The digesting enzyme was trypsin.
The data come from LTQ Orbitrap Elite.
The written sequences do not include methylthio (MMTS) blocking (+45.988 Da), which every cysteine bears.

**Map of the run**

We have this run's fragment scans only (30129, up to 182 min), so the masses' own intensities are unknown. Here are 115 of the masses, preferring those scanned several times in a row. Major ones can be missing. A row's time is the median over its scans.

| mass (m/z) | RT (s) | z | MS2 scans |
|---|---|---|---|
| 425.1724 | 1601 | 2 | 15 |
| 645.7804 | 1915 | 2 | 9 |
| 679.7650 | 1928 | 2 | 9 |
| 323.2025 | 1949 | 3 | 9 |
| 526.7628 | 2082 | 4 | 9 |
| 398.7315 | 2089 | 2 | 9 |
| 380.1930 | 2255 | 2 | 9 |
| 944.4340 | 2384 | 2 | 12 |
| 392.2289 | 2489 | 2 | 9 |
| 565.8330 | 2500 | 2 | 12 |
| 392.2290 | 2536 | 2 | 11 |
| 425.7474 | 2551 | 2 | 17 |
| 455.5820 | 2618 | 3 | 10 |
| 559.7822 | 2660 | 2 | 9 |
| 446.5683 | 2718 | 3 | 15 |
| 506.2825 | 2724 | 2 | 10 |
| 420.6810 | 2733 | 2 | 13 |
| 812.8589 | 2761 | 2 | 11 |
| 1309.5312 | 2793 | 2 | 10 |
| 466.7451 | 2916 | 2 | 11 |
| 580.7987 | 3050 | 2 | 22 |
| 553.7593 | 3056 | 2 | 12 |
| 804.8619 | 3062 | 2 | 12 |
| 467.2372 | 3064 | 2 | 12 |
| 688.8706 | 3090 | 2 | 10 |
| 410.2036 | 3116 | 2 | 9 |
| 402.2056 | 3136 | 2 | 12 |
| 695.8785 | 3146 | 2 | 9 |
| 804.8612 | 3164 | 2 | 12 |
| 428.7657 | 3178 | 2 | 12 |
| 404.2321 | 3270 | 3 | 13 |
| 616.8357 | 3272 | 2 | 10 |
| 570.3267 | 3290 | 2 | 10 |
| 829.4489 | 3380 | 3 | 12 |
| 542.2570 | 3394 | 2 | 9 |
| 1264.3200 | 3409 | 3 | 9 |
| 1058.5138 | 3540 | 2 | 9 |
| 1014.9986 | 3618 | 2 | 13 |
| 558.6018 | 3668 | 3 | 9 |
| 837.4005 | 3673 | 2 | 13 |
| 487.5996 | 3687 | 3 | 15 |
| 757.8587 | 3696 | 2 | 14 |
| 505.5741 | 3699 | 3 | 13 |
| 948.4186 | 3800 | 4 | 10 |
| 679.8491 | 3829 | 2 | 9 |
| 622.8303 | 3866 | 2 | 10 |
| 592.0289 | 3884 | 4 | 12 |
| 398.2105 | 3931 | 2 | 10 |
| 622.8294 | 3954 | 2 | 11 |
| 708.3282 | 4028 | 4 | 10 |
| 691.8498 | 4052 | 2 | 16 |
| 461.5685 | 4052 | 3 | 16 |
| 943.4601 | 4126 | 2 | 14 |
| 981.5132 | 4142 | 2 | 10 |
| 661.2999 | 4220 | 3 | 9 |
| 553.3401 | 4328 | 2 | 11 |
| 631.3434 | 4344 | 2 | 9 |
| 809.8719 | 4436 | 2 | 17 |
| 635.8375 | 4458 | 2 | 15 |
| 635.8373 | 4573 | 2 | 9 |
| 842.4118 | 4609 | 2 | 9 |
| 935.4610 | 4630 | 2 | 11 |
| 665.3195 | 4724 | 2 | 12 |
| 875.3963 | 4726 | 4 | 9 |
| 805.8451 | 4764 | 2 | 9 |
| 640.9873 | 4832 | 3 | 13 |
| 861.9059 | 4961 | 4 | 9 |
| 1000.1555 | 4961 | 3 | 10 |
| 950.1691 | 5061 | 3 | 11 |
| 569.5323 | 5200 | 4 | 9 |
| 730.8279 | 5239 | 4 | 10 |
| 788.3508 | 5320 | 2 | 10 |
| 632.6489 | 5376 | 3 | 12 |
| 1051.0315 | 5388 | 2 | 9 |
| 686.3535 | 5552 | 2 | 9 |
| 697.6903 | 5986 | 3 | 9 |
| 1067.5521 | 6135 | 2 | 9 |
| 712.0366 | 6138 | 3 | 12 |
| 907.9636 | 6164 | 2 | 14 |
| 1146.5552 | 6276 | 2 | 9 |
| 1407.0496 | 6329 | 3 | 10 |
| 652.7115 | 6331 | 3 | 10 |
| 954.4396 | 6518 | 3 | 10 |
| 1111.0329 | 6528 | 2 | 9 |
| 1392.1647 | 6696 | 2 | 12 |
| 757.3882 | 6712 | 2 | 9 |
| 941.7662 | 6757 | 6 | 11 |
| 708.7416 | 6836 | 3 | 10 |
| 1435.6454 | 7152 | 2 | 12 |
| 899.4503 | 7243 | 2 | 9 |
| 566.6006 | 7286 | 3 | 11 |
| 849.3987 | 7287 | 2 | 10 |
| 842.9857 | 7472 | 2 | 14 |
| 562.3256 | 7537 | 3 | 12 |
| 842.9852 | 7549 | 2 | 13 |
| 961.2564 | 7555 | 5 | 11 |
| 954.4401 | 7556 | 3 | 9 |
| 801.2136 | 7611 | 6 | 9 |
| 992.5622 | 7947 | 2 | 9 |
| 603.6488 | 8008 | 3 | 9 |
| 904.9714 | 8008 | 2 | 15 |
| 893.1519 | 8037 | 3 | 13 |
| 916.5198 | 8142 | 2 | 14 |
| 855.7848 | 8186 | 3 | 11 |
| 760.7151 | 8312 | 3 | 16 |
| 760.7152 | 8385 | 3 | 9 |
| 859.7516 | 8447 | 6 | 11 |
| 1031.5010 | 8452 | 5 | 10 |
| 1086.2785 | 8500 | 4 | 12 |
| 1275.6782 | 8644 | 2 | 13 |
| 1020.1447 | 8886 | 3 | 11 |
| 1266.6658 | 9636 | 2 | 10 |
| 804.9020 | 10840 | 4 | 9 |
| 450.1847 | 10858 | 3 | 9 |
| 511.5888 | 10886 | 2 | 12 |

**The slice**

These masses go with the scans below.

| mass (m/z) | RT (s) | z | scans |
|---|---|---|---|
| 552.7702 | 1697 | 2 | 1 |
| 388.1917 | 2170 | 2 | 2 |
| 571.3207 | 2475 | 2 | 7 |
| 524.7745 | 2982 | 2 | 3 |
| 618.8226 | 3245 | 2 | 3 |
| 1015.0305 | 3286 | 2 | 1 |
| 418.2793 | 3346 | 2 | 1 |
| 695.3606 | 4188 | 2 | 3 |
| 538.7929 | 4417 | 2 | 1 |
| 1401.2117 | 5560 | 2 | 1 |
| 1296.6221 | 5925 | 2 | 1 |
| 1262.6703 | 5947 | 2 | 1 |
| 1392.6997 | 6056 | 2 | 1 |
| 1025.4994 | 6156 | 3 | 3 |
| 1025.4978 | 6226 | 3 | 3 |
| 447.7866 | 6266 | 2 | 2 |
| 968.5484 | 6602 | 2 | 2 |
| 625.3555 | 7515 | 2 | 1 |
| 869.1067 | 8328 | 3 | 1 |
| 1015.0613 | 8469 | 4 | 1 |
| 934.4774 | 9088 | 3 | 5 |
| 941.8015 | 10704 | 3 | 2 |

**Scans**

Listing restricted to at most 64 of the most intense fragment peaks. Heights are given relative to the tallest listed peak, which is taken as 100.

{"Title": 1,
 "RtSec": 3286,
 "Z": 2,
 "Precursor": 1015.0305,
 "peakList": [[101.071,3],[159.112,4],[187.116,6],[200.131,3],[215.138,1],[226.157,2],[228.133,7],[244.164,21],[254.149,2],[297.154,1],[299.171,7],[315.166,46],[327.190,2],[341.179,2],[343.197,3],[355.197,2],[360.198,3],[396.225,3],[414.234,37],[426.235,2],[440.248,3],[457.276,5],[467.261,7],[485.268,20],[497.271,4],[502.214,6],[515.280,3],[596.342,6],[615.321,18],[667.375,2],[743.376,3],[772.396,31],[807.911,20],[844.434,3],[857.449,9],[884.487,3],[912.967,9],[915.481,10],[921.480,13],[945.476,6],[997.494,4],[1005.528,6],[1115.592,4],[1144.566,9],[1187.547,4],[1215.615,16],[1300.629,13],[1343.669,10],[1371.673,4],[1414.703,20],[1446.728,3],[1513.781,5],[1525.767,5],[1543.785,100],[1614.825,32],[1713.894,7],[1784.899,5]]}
Fragment matches:
y3 +GQR 360.198
y6 +PSA 615.321
y7 +Q 743.376
y8 +T 844.434
y9 +T 945.476
y11 +QA 1144.566
y12 +A 1215.615
y13 +Q 1343.669
y14 +A 1414.703
y15 +V 1513.781
y16 +T 1614.825
y16++ 807.911
b2 +TI 215.138
b3 +Q 343.197
b4 +A 414.234
b5 +T 515.280
b9 884.487
b4-H2O 396.225
b5-H2O 497.271
b6-H2O 596.342
b7-H2O 667.375
precursor-H2O++ 1005.528
internal VAQ 299.171
Q immonium 101.071
Putative peptide: TIQATVAQAQATTQPSAGQR via the M+1 peak
Match confidence: 0.99
Likely co-fragmented peptide: SVQVAPTETTVGKDEELPK (2+, m/z 1014.53): y2 244.164, b3 315.166, b5 485.268, y8 915.481, y10 1115.592, y13 1446.728, y14 1543.785, y16 1713.894, b17 1784.899

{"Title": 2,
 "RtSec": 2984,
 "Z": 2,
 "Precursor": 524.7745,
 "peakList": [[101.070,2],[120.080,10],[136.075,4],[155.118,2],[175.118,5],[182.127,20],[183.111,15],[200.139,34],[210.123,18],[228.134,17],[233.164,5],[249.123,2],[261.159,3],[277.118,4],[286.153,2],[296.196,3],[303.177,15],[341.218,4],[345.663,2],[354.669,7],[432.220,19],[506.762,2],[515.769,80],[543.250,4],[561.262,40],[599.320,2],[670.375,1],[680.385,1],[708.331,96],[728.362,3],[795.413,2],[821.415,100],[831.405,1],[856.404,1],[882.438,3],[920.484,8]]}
Fragment matches:
y1 +R 175.118
y3 +QE 432.220
y4 +E 561.262
y5 +F 708.331
y5++ 354.669
y6 +I 821.415
b2 +LN 228.134
b3 +I 341.218
y2-H2O 286.153
y4-H2O 543.250
y5-H2O++ 345.663
b2-H2O 210.123
b5-H2O 599.320
b6-NH3 728.362
a2 200.139
precursor-H2O++ 515.769
internal IF-CO 233.164
internal FE-CO 249.123
internal IF 261.159
internal FE 277.118
Q immonium 101.070
F immonium 120.080
Putative peptide: LNIFEQER
Match confidence: 0.70
Other contenders: NLIFQEER, probability 0.10
The fragments do not clearly separate these candidates.

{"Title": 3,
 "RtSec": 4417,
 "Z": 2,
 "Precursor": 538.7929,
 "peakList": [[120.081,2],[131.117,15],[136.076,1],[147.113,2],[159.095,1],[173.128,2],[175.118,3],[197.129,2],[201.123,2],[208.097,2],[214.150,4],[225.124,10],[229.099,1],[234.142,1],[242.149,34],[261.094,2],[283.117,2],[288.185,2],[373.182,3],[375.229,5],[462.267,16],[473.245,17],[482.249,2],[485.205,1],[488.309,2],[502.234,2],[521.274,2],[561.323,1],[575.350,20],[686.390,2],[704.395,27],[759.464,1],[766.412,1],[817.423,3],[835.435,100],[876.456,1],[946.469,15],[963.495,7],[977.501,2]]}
Fragment matches:
y1 +R 175.118
y3 +SL 375.229
y4 +S 462.267
y5 +L 575.350
y6 +E 704.395
y7 +M 835.435
y8 +Q 963.495
y8++ 482.249
b2 +LQ 242.149
b4 +ME 502.234
y6-H2O 686.390
y7-H2O 817.423
y8-NH3 946.469
y8-H2O++ 473.245
b2-NH3 225.124
b4-NH3 485.205
internal LS-CO 173.128
internal LS 201.123
Putative peptide: LQMELSSLR
Match confidence: 0.99

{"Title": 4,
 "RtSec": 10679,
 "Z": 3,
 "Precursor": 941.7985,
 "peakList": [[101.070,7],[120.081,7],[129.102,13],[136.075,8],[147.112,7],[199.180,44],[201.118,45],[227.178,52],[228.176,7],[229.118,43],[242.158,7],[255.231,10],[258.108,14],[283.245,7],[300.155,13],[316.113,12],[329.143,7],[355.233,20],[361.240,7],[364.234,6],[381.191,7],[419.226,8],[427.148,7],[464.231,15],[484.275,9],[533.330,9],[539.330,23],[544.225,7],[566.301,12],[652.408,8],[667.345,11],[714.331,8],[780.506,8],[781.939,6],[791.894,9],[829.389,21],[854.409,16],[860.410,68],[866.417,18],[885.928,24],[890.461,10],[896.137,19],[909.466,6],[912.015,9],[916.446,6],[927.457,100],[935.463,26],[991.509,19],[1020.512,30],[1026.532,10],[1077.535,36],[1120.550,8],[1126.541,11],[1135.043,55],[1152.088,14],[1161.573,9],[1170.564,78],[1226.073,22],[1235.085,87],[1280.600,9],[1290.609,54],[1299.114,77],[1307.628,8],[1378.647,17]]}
Fragment matches: -
Putative peptide: no confident match

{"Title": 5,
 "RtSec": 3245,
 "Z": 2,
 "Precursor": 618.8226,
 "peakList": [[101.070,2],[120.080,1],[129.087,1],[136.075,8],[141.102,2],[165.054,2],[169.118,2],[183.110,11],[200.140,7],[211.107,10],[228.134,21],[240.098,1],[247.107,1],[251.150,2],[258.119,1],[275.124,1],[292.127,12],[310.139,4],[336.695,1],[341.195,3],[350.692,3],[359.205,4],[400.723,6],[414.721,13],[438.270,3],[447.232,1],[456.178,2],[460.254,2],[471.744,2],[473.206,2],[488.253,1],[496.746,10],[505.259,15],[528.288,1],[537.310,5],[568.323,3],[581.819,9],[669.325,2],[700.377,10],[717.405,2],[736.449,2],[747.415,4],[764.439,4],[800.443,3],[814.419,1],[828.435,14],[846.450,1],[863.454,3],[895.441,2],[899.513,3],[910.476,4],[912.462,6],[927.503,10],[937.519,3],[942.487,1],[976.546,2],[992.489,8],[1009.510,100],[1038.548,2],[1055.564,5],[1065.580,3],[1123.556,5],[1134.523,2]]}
Fragment matches:
y2 +QY 310.139
y3 +Y 473.206
y5 +PV 669.325
y7 +SR 912.462
y8 +P 1009.510
y8++ 505.259
y9 +N 1123.556
b2 +LN 228.134
b5 +PSR 568.323
b7 +PV 764.439
b8 +Y 927.503
b9 +Q 1055.564
b9++ 528.288
y2-H2O 292.127
y3-NH3 456.178
y7-NH3 895.441
y8-NH3 992.489
y8-NH3++ 496.746
b2-NH3 211.107
b7-NH3 747.415
b8-NH3 910.476
b9-NH3 1038.548
a2 200.140
a7 736.449
a8 899.513
internal PSR 341.195
internal PVYQ 488.253
internal PSRPVY 700.377
Q immonium 101.070
Y immonium 136.075
Putative peptide: LNPSRPVYQY
Match confidence: 0.99

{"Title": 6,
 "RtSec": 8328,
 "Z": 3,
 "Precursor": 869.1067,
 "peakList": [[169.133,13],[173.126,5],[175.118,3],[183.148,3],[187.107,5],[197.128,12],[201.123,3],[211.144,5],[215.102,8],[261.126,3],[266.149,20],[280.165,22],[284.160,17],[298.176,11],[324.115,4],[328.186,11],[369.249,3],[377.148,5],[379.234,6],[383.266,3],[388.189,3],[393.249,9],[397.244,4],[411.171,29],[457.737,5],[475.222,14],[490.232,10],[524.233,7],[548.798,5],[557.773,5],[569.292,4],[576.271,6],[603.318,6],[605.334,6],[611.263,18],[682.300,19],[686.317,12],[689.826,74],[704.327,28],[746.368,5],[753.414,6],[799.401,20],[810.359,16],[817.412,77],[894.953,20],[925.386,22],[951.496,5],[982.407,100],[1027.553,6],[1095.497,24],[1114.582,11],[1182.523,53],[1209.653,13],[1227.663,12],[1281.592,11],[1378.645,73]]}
Fragment matches: -
Putative peptide: unknown

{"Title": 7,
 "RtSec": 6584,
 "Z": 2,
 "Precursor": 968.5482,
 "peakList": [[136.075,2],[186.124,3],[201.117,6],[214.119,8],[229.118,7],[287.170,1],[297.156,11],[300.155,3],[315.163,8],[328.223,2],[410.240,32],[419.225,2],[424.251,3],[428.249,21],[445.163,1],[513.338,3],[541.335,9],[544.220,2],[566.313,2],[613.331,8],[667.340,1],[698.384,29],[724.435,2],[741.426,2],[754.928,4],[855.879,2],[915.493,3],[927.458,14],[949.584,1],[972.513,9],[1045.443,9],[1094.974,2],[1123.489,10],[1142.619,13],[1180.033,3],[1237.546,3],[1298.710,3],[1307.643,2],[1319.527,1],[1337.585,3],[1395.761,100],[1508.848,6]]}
Fragment matches:
y8 915.493
y9 +G 972.513
y11 +GI 1142.619
y13 +GV 1298.710
y14 +P 1395.761
y14++ 698.384
y15 +I 1508.848
y15++ 754.928
b2 +NV 214.119
b3 +T 315.163
b4 +L 428.249
b5 +I 541.335
b3-H2O 297.156
b4-H2O 410.240
a2 186.124
a3 287.170
a5 513.338
internal TLI 328.223
Putative peptide: NVTLIPGVGIGPEITNSVR
Match confidence: 0.90

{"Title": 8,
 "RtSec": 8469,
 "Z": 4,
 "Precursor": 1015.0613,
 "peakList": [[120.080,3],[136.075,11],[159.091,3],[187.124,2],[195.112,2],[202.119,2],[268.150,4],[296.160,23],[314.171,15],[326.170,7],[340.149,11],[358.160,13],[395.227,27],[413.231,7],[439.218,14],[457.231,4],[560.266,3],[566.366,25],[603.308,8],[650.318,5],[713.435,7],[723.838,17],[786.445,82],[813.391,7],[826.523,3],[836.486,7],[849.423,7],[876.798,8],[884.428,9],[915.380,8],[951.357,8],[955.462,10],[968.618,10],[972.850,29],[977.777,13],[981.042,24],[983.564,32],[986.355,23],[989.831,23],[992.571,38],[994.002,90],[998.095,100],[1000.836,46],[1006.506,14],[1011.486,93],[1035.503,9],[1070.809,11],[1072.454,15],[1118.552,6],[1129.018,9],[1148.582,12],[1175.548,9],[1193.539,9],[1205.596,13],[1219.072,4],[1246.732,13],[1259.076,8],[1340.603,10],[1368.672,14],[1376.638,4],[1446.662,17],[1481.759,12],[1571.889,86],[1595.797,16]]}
Fragment matches: -
Putative peptide: unidentified

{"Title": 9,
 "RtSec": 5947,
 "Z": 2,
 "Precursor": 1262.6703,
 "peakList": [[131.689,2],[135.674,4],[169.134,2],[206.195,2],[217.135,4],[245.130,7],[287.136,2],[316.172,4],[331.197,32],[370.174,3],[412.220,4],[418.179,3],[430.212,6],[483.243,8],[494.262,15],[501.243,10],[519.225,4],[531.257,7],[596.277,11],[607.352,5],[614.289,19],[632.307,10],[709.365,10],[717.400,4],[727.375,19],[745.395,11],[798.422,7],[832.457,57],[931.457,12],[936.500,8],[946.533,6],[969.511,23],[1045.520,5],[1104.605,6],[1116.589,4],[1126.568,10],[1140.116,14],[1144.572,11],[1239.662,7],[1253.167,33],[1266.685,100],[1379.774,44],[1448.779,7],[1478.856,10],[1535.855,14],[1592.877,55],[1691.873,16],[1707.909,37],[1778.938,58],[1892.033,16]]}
Fragment matches:
y3 +PSK 331.197
y4 +Y 494.262
y5 +L 607.352
y7 +PQ 832.457
y8 +H 969.511
y11 +PSI 1266.685
y12 +L 1379.774
y13 +V 1478.856
y14 +G 1535.855
y15 +G 1592.877
y16 +D 1707.909
y17 +A 1778.938
y18 +I 1892.033
y18++ 946.533
y21++ +NTT 1104.605
y22++ +A 1140.116
b2 +LM 245.130
b3 +A 316.172
b4 +N 430.212
b5 +T 531.257
b6 +T 632.307
b7 +I 745.395
b9 +AD 931.457
b12 +GGV 1144.572
b17 1691.873
y6-H2O 717.400
b6-H2O 614.289
b7-H2O 727.375
b8-H2O 798.422
b12-H2O 1126.568
b13-H2O 1239.662
a2 217.135
precursor-H2O++ 1253.167
internal ANT 287.136
internal MANT 418.179
Putative peptide: LMANTTIADGGVLPSIHPQLYPSK via the M+1 peak
Match confidence: 0.99

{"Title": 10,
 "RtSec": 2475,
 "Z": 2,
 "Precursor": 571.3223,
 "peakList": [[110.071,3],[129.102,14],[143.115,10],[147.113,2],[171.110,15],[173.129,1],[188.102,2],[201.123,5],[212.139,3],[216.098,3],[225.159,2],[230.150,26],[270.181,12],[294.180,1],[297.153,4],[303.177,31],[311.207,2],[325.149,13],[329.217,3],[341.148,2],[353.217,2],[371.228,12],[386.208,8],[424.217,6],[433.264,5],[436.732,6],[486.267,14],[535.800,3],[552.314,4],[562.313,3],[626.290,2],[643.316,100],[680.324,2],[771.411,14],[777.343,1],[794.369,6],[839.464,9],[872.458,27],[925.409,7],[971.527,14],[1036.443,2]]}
Fragment matches:
y2 +QR 303.177
y6 643.316
y7 +K 771.411
y7++ 386.208
y8 +T 872.458
y8++ 436.732
y9 +V 971.527
y9++ 486.267
y10++ +V 535.800
b3 +AVV 270.181
b4 +T 371.228
b9 839.464
y6-NH3 626.290
b4-H2O 353.217
precursor-H2O++ 562.313
internal VT-CO 173.129
internal VT 201.123
internal TK-H2O 212.139
internal TK 230.150
internal VTK-H2O 311.207
internal VTK 329.217
internal PGAD 341.148
Putative peptide: AVVTKPGADQR
Match confidence: 0.99

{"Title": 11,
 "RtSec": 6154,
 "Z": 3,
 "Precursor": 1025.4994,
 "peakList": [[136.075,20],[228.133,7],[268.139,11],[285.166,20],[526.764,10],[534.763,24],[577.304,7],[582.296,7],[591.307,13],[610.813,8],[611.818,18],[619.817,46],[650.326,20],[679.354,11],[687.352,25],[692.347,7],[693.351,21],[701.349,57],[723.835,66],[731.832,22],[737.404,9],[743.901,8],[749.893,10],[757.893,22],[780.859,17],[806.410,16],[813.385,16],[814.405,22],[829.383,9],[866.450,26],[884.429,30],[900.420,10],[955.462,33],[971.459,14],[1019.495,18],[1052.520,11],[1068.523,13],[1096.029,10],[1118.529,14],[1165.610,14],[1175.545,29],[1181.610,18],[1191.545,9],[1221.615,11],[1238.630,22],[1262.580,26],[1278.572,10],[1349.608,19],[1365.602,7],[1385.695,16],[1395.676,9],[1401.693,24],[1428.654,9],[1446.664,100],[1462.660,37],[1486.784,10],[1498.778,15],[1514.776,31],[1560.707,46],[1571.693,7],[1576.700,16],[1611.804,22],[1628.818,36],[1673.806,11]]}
Fragment matches:
y17++ 955.462
y25++ 1395.676
b2 +QR 285.166
b7 737.404
b8 +E 866.450
b9 +W 1052.520
b9++ 526.764
b10 +I 1165.610
b11++ +G 611.818
b23++ 1262.580
y19-H2O++ 1096.029
b2-NH3 268.139
b18-NH3++ 971.459
precursor-H2O+++ 1019.495
Y immonium 136.075
Putative peptide: QRPGQGLEWIGMIHPNSGSSNYNEKFK
Match confidence: 0.45
Other contenders: QRPGQGLEWIGNINPSNGNANYN(+0.98)EKFR, probability 0.15; QRPGQGLEWIGNINPSNGNAN(+0.98)YNEKFR, probability 0.10

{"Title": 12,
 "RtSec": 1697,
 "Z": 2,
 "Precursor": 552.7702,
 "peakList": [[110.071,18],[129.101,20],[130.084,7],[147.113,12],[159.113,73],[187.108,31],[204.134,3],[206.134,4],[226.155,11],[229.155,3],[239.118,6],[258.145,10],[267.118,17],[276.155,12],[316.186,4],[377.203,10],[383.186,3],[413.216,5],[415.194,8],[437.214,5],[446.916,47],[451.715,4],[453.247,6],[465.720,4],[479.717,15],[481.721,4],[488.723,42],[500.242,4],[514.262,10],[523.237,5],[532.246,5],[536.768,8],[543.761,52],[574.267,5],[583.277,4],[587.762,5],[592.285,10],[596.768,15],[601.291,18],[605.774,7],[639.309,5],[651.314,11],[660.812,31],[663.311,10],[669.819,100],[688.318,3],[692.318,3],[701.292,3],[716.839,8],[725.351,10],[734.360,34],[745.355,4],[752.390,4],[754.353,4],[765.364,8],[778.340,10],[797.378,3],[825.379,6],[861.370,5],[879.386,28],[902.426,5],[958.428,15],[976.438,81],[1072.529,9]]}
Fragment matches:
y1 +K 147.113
y2 +E 276.155
y3 +H 413.216
y4 +S 500.242
y5 +Y 663.311
y6 +D 778.340
y7 +T 879.386
y8 +P 976.438
y8++ 488.723
b2 +KP 226.155
b7++ 415.194
b8 +E 958.428
b8++ 479.717
y1-H2O 129.101
y1-NH3 130.084
y2-H2O 258.145
y7-H2O 861.370
precursor-H2O++ 543.761
internal PTDYSH 701.292
H immonium 110.071
Putative peptide: KPTDYSHEK
Match confidence: 0.99

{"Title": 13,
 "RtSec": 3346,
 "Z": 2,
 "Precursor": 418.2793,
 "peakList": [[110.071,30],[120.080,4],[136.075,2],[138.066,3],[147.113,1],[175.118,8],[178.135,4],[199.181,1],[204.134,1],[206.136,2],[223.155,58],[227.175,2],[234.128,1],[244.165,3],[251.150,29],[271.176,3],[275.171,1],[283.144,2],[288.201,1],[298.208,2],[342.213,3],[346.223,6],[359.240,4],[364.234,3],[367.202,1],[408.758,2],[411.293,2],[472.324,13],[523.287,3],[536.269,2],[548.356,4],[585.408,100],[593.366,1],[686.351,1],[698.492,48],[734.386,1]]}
Fragment matches:
y1 +R 175.118
y2 +I 288.201
y3 +A 359.240
y4 +L 472.324
y5 +L 585.408
y6 +I 698.492
b2 +HI 251.150
b3 +L 364.234
b5 +LA 548.356
y2-NH3 271.176
y3-NH3 342.213
b3-H2O 346.223
a2 223.155
internal IL-CO 199.181
internal IL 227.175
internal ILLA 411.293
H immonium 110.071
Putative peptide: HILLAIR
Match confidence: 0.98

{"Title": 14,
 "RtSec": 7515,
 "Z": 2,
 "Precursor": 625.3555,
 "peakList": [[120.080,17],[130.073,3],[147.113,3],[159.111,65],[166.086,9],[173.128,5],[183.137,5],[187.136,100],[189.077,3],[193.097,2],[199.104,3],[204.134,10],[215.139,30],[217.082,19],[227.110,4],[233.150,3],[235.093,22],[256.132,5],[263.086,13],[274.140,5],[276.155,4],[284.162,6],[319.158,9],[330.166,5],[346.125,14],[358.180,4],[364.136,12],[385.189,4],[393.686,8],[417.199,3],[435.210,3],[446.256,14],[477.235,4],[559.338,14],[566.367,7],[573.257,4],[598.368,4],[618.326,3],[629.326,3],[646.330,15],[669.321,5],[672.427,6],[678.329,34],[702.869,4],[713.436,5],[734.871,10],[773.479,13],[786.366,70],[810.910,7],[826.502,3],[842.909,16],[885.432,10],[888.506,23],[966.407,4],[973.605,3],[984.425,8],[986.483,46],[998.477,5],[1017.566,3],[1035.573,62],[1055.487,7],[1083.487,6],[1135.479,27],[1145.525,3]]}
Fragment matches:
y1 +K 147.113
y2 +E 276.155
y4 +GI 446.256
y5 +L 559.338
y6 +I 672.427
y7 +T 773.479
y8 +D 888.506
y9 +F 1035.573
b2 +TL 215.139
b4 +FD 477.235
y9-H2O 1017.566
internal DTI 330.166
F immonium 120.080
Putative peptide: TLFDTILGIEK
Match confidence: 0.99

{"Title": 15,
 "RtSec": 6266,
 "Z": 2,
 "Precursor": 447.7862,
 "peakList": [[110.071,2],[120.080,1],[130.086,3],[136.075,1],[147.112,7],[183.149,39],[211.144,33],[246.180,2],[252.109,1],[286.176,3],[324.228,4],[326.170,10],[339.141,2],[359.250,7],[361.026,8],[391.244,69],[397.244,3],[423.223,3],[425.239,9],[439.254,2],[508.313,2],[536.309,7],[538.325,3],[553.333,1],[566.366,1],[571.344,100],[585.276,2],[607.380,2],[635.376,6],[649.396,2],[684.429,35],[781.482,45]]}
Fragment matches:
y1 +K 147.112
y2 +V 246.180
y5 +PDL 571.344
y5++ 286.176
y6 +L 684.429
y7 +P 781.482
y7++ 391.244
b2 +LP 211.144
b3 +L 324.228
b5 +PD 536.309
b6 +L 649.396
y1-NH3 130.086
y5-H2O 553.333
a2 183.149
a5 508.313
internal LPD 326.170
internal PLPD 423.223
internal PDLV 425.239
internal LPDL 439.254
internal PLPDLV 635.376
Putative peptide: LPLPDLVK
Match confidence: 0.99

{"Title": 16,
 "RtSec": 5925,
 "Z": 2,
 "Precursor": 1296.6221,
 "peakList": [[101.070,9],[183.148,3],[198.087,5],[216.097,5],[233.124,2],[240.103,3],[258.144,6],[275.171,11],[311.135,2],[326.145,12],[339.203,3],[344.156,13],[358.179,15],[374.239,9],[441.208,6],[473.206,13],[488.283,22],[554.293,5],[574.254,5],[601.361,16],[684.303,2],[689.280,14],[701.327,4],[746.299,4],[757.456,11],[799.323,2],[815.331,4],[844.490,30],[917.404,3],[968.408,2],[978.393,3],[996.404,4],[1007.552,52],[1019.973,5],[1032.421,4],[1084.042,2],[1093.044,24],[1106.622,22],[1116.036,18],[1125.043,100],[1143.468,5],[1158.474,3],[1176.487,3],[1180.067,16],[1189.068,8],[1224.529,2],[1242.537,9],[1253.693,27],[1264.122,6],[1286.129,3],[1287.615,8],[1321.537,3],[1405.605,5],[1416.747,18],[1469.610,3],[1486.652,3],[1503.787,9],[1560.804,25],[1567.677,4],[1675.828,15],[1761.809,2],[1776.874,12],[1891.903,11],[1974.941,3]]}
Fragment matches:
y2 +QK 275.171
y3 +V 374.239
y4 +N 488.283
y5 +L 601.361
y6 +K(+27.99) 757.456
y7 +S 844.490
y8 +Y 1007.552
y9 +V 1106.622
y10 +F 1253.693
y11 +Y 1416.747
y12 +S 1503.787
y13 +G 1560.804
y14 +D 1675.828
y15 +T 1776.874
y16 +D 1891.903
y17++ +M(+15.99) 1019.973
y19++ +PI 1125.043
y20++ +Q 1189.068
b2 +NT 216.097
b3 +Q 344.156
b4 +P 441.208
b5 +I 554.293
b6 +M(+15.99) 701.327
b8 +DT 917.404
b9 +D 1032.421
b11 +GS 1176.487
y2-NH3 258.144
y17-CH4SO 1974.941
y19-CH4SO++ 1093.044
y19-H2O++ 1116.036
y20-H2O++ 1180.067
b2-H2O 198.087
b3-H2O 326.145
b6-NH3 684.303
b7-NH3 799.323
b11-H2O 1158.474
b12-H2O 1321.537
b14-H2O 1567.677
precursor-H2O++ 1287.615
internal QPI 339.203
internal PIM(+15.99) 358.179
internal PIM(+15.99)D 473.206
internal PIM(+15.99)DT 574.254
internal PIM(+15.99)DTD 689.280
Q immonium 101.070
Putative peptide: NTQPIM(+15.99)DTDGSYFVYSK(+27.99)LNVQK
Match confidence: 0.90

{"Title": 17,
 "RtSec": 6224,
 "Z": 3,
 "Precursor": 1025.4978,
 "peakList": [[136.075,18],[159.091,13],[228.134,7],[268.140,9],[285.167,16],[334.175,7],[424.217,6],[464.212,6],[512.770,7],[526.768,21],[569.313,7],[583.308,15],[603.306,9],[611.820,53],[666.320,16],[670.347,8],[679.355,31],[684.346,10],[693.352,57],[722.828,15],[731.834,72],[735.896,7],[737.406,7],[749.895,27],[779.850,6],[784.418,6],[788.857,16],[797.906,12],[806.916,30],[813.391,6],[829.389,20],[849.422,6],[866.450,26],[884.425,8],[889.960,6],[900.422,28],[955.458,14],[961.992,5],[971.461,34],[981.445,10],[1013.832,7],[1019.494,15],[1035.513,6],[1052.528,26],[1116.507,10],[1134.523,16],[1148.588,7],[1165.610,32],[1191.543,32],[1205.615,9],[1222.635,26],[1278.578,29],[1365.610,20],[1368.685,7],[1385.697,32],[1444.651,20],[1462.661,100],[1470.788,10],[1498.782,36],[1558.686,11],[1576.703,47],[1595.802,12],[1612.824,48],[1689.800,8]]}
Fragment matches:
b2 +QR 285.167
b7 737.406
b8 +E 866.450
b9 +W 1052.528
b9++ 526.768
b10 +I 1165.610
b10++ 583.308
b11 +G 1222.635
b11++ 611.820
b2-NH3 268.140
b8-NH3 849.422
b10-NH3 1148.588
b11-NH3 1205.615
b11-NH3++ 603.306
precursor-H2O+++ 1019.494
Y immonium 136.075
W immonium 159.091
Putative peptide: QRPGQGLEWIGMIHPNSGSSNYNEKFK
Match confidence: 0.40
Other contenders: QRPGQGLEWIGNINPSNGNANYN(+0.98)EKFR, probability 0.10; QRPGQGLEWIGNINPSNGNAN(+0.98)YNEKFR, probability 0.05

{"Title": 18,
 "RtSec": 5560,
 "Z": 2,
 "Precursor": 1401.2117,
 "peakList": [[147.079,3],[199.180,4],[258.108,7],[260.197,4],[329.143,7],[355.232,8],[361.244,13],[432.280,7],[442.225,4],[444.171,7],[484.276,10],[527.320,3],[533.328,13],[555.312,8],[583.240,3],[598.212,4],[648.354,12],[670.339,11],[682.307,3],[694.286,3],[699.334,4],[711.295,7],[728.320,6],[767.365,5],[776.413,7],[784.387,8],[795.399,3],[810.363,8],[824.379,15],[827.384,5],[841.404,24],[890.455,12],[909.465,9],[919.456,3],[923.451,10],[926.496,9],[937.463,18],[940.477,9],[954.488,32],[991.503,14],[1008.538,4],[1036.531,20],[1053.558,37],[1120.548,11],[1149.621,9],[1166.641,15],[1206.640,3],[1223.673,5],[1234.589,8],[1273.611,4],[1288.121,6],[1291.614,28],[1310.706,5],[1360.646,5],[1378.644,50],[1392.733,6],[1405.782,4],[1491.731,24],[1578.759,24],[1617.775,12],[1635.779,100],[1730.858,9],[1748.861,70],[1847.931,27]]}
Fragment matches:
y2 +LK 260.197
y3 +T 361.244
y4 +A 432.280
y5 +T 533.328
y6 +D 648.354
y7 +Q 776.413
y8 +N 890.455
y9 +T 991.503
y10 +E 1120.548
y11 +N 1234.589
y12 +G 1291.614
y13 +S 1378.644
y14 +L 1491.731
y15 +S 1578.759
y16 +G 1635.779
y17 +L 1748.861
y18 +V 1847.931
y25++ 1288.121
b3 +LIQ 355.232
b4 +E 484.276
b5 +A 555.312
b6 +D 670.339
b7 +N 784.387
b8 +G 841.404
b9 +L 954.488
b10 +V 1053.558
b11 +L 1166.641
b12 +G 1223.673
y12-H2O 1273.611
y16-H2O 1617.775
y17-H2O 1730.858
b8-NH3 824.379
b9-NH3 937.463
b10-NH3 1036.531
b11-NH3 1149.621
b12-NH3 1206.640
a2 199.180
a5 527.320
a9 926.496
internal QE 258.108
internal QEA 329.143
internal QEAD 444.171
Putative peptide: LIQEADNGLVLGSLSGNETNQDTATLK
Match confidence: 0.99

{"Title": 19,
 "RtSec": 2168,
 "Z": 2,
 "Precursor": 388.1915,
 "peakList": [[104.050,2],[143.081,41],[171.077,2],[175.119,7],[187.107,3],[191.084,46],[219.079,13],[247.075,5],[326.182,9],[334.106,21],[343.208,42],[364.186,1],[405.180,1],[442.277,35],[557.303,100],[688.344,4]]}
Fragment matches:
y1 +R 175.119
y3 +PA 343.208
y4 +V 442.277
y5 +D 557.303
y6 +M 688.344
b2 +SM 219.079
b3 +D 334.106
y3-NH3 326.182
a2 191.084
internal MD 247.075
Putative peptide: SMDVPAR
Match confidence: 0.99

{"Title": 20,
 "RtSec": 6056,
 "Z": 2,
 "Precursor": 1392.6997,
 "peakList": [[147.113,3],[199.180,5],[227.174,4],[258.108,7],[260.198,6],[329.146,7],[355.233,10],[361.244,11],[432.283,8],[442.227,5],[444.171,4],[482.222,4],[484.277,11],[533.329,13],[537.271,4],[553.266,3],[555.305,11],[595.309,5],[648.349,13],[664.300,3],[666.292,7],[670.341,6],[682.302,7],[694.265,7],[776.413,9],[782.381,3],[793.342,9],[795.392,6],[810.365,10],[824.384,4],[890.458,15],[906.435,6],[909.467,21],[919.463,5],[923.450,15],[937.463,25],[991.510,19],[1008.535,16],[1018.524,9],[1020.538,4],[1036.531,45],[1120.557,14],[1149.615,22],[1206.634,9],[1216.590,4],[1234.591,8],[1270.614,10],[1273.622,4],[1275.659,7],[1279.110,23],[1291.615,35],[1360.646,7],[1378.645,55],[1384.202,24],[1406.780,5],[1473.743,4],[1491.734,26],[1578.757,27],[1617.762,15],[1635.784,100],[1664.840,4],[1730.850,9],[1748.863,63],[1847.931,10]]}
Relative to scan 18, this peptide measures about 17.02 Da lighter. Shared peaks include scan 18's y11, y12, y13, y14, y15, y16, y17 and y18. Shifted by that mass: scan 18's b8 to 824.384, b9 to 937.463, b10 to 1036.531, b11 to 1149.615, b12 to 1206.634.
Fragment matches:
y1 +K 147.113
y2 +L 260.198
y3 +T 361.244
y4 +A 432.283
y5 +T 533.329
y6 +D 648.349
y7 +Q 776.413
y8 +N 890.458
y9 +T 991.510
y10 +E 1120.557
y11 +N 1234.591
y12 +G 1291.615
y13 +S 1378.645
y14 +L 1491.734
y15 +S 1578.757
y16 +G 1635.784
y17 +L 1748.863
y18 +V 1847.931
b2 +LI 227.174
b3 +Q 355.233
b4 +E 484.277
b6 +AD 670.341
b8 +N(-17.03)G 824.384
b9 +L 937.463
b10 +V 1036.531
b11 +L 1149.615
b12 +G 1206.634
b17 1664.840
y11-H2O 1216.590
y13-H2O 1360.646
y16-H2O 1617.762
y17-H2O 1730.850
y25-H2O++ 1270.614
b10-H2O 1018.524
b13-H2O 1275.659
a2 199.180
a9 909.467
a10 1008.535
internal QE 258.108
internal QEA 329.146
internal IQEA 442.227
internal QEAD 444.171
Putative peptide: LIQEADN(-17.03)GLVLGSLSGNETNQDTATLK
Match confidence: 0.70

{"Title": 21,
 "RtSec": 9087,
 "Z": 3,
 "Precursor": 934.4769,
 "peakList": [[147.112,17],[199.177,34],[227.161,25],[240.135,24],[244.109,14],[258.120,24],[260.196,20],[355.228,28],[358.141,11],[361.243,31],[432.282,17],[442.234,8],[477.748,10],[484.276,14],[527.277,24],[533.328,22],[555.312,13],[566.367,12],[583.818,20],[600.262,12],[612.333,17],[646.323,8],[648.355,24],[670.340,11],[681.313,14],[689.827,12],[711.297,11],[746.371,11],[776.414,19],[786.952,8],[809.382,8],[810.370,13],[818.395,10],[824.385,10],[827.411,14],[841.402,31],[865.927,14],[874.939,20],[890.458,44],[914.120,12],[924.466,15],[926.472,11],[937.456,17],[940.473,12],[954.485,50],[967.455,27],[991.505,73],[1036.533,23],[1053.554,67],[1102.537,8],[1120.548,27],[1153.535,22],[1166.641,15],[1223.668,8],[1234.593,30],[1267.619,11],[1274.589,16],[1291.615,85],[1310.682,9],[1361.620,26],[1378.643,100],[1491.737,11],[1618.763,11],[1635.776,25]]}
Same neutral mass as scan 18, at another charge, but 59 min later. The peaks in common include that scan's y8, y9, y10, y11, y12, y13, y14 and y16.
Fragment matches:
y1 +K 147.112
y2 +L 260.196
y3 +T 361.243
y4 +A 432.282
y5 +T 533.328
y6 +D 648.355
y7 +Q 776.414
y8 +N 890.458
y9 +T 991.505
y10 +E 1120.548
y11 +N 1234.593
y12 +G 1291.615
y13 +S 1378.643
y13++ 689.827
y14 +L 1491.737
y14++ 746.371
y16 +GS 1635.776
y16++ 818.395
y17++ +L 874.939
y18++ +V 924.466
b4 484.276
b5 +A 555.312
b6 +D 670.340
b8 +NG 841.402
b9 +L 954.485
b10 +V 1053.554
b11 +L 1166.641
b12 +G 1223.668
b13 +S 1310.682
y10-H2O 1102.537
y12-NH3 1274.589
y13-NH3 1361.620
y13-NH3++ 681.313
y16-NH3 1618.763
y16-H2O++ 809.382
y17-H2O++ 865.927
b8-NH3 824.385
b9-NH3 937.456
b10-NH3 1036.533
a2 199.177
Putative peptide: LIQEADNGLVLGSLSGNETNQDTATLK
Match confidence: 0.99

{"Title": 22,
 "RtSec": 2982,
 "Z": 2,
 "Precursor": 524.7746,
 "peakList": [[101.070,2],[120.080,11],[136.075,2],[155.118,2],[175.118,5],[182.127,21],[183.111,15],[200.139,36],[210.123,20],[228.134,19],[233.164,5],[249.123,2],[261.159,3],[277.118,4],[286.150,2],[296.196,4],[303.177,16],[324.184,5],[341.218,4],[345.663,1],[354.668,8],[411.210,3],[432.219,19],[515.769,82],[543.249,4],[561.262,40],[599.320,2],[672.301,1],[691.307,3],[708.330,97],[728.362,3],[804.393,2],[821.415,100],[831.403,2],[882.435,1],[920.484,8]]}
Fragment matches:
y1 +R 175.118
y3 +QE 432.219
y4 +E 561.262
y5 +F 708.330
y5++ 354.668
y6 +I 821.415
y6++ 411.210
b2 +LN 228.134
b3 +I 341.218
y2-H2O 286.150
y4-H2O 543.249
y5-NH3 691.307
y5-H2O++ 345.663
y6-NH3 804.393
b2-H2O 210.123
b5-H2O 599.320
b6-NH3 728.362
a2 200.139
precursor-H2O++ 515.769
internal IF-CO 233.164
internal FE-CO 249.123
internal IF 261.159
internal FE 277.118
Q immonium 101.070
F immonium 120.080
Putative peptide: LNIFEQER
Match confidence: 0.60
Other contenders: NLIFQEER, probability 0.20
The fragments do not clearly separate these candidates.

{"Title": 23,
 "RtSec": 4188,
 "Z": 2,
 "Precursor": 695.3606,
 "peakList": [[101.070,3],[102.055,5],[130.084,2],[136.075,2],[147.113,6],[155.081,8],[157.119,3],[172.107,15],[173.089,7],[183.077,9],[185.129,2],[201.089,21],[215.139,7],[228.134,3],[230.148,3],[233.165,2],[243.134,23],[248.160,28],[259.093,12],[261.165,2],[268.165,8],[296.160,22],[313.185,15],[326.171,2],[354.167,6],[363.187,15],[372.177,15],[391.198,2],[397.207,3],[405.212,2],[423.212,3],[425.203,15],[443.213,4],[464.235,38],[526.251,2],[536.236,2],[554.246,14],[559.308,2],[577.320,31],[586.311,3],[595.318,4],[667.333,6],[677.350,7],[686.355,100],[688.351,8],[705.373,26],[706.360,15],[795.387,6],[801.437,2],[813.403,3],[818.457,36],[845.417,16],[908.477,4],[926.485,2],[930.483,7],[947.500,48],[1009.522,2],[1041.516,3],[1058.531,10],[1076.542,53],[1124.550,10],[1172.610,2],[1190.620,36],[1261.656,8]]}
Fragment matches:
y1 +K 147.113
y2 +T 248.160
y3 +D 363.187
y4 +T 464.235
y5 +I 577.320
y6 +Q 705.373
y7 +L 818.457
y8 +E 947.500
y9 +E 1076.542
y10++ +L 595.318
b2 +Q(+0.98)A 201.089
b4 +LE 443.213
b7 +ELQ 813.403
b8 +I 926.485
y1-NH3 130.084
y2-H2O 230.148
y5-H2O 559.308
y6-NH3 688.351
y7-NH3 801.437
y8-NH3 930.483
y9-H2O 1058.531
y10-NH3 1172.610
y10-H2O++ 586.311
b2-H2O 183.077
b3-H2O 296.160
b4-H2O 425.203
b5-H2O 554.246
b6-H2O 667.333
b7-H2O 795.387
b8-H2O 908.477
b9-H2O 1009.522
b10-H2O 1124.550
a1 102.055
a2 173.089
precursor-H2O++ 686.355
internal AL 185.129
internal IT 215.139
internal LE 243.134
internal EE 259.093
internal LEE-H2O 354.167
internal LEE 372.177
Q immonium 101.070
Putative peptide: Q(+0.98)ALEELQITDTK
Match confidence: 0.99

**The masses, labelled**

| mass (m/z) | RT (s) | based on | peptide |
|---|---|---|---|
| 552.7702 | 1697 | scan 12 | KPTDYSHEK |
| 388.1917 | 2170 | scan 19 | SMDVPAR |
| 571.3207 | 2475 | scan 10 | AVVTKPGADQR |
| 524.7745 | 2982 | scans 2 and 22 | LNIFEQER (uncertain) |
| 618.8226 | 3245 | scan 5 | LNPSRPVYQY |
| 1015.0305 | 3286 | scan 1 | TIQATVAQAQATTQPSAGQR via the M+1 peak |
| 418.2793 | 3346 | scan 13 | HILLAIR |
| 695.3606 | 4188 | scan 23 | Q(+0.98)ALEELQITDTK |
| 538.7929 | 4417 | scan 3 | LQMELSSLR |
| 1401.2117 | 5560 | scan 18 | LIQEADNGLVLGSLSGNETNQDTATLK |
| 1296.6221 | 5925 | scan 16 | NTQPIM(+15.99)DTDGSYFVYSK(+27.99)LNVQK |
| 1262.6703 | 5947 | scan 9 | LMANTTIADGGVLPSIHPQLYPSK via the M+1 peak |
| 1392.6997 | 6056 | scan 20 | LIQEADN(-17.03)GLVLGSLSGNETNQDTATLK (uncertain) |
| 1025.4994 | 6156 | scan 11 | QRPGQGLEWIGMIHPNSGSSNYNEKFK (only a guess) |
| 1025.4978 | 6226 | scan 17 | QRPGQGLEWIGMIHPNSGSSNYNEKFK (only a guess) |
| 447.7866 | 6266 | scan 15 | LPLPDLVK |
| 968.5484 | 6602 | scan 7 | NVTLIPGVGIGPEITNSVR |
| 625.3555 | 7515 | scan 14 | TLFDTILGIEK |
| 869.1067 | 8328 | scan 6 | unassigned |
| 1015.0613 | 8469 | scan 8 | unassigned |
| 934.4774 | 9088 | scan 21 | LIQEADNGLVLGSLSGNETNQDTATLK |
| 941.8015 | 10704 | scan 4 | unassigned |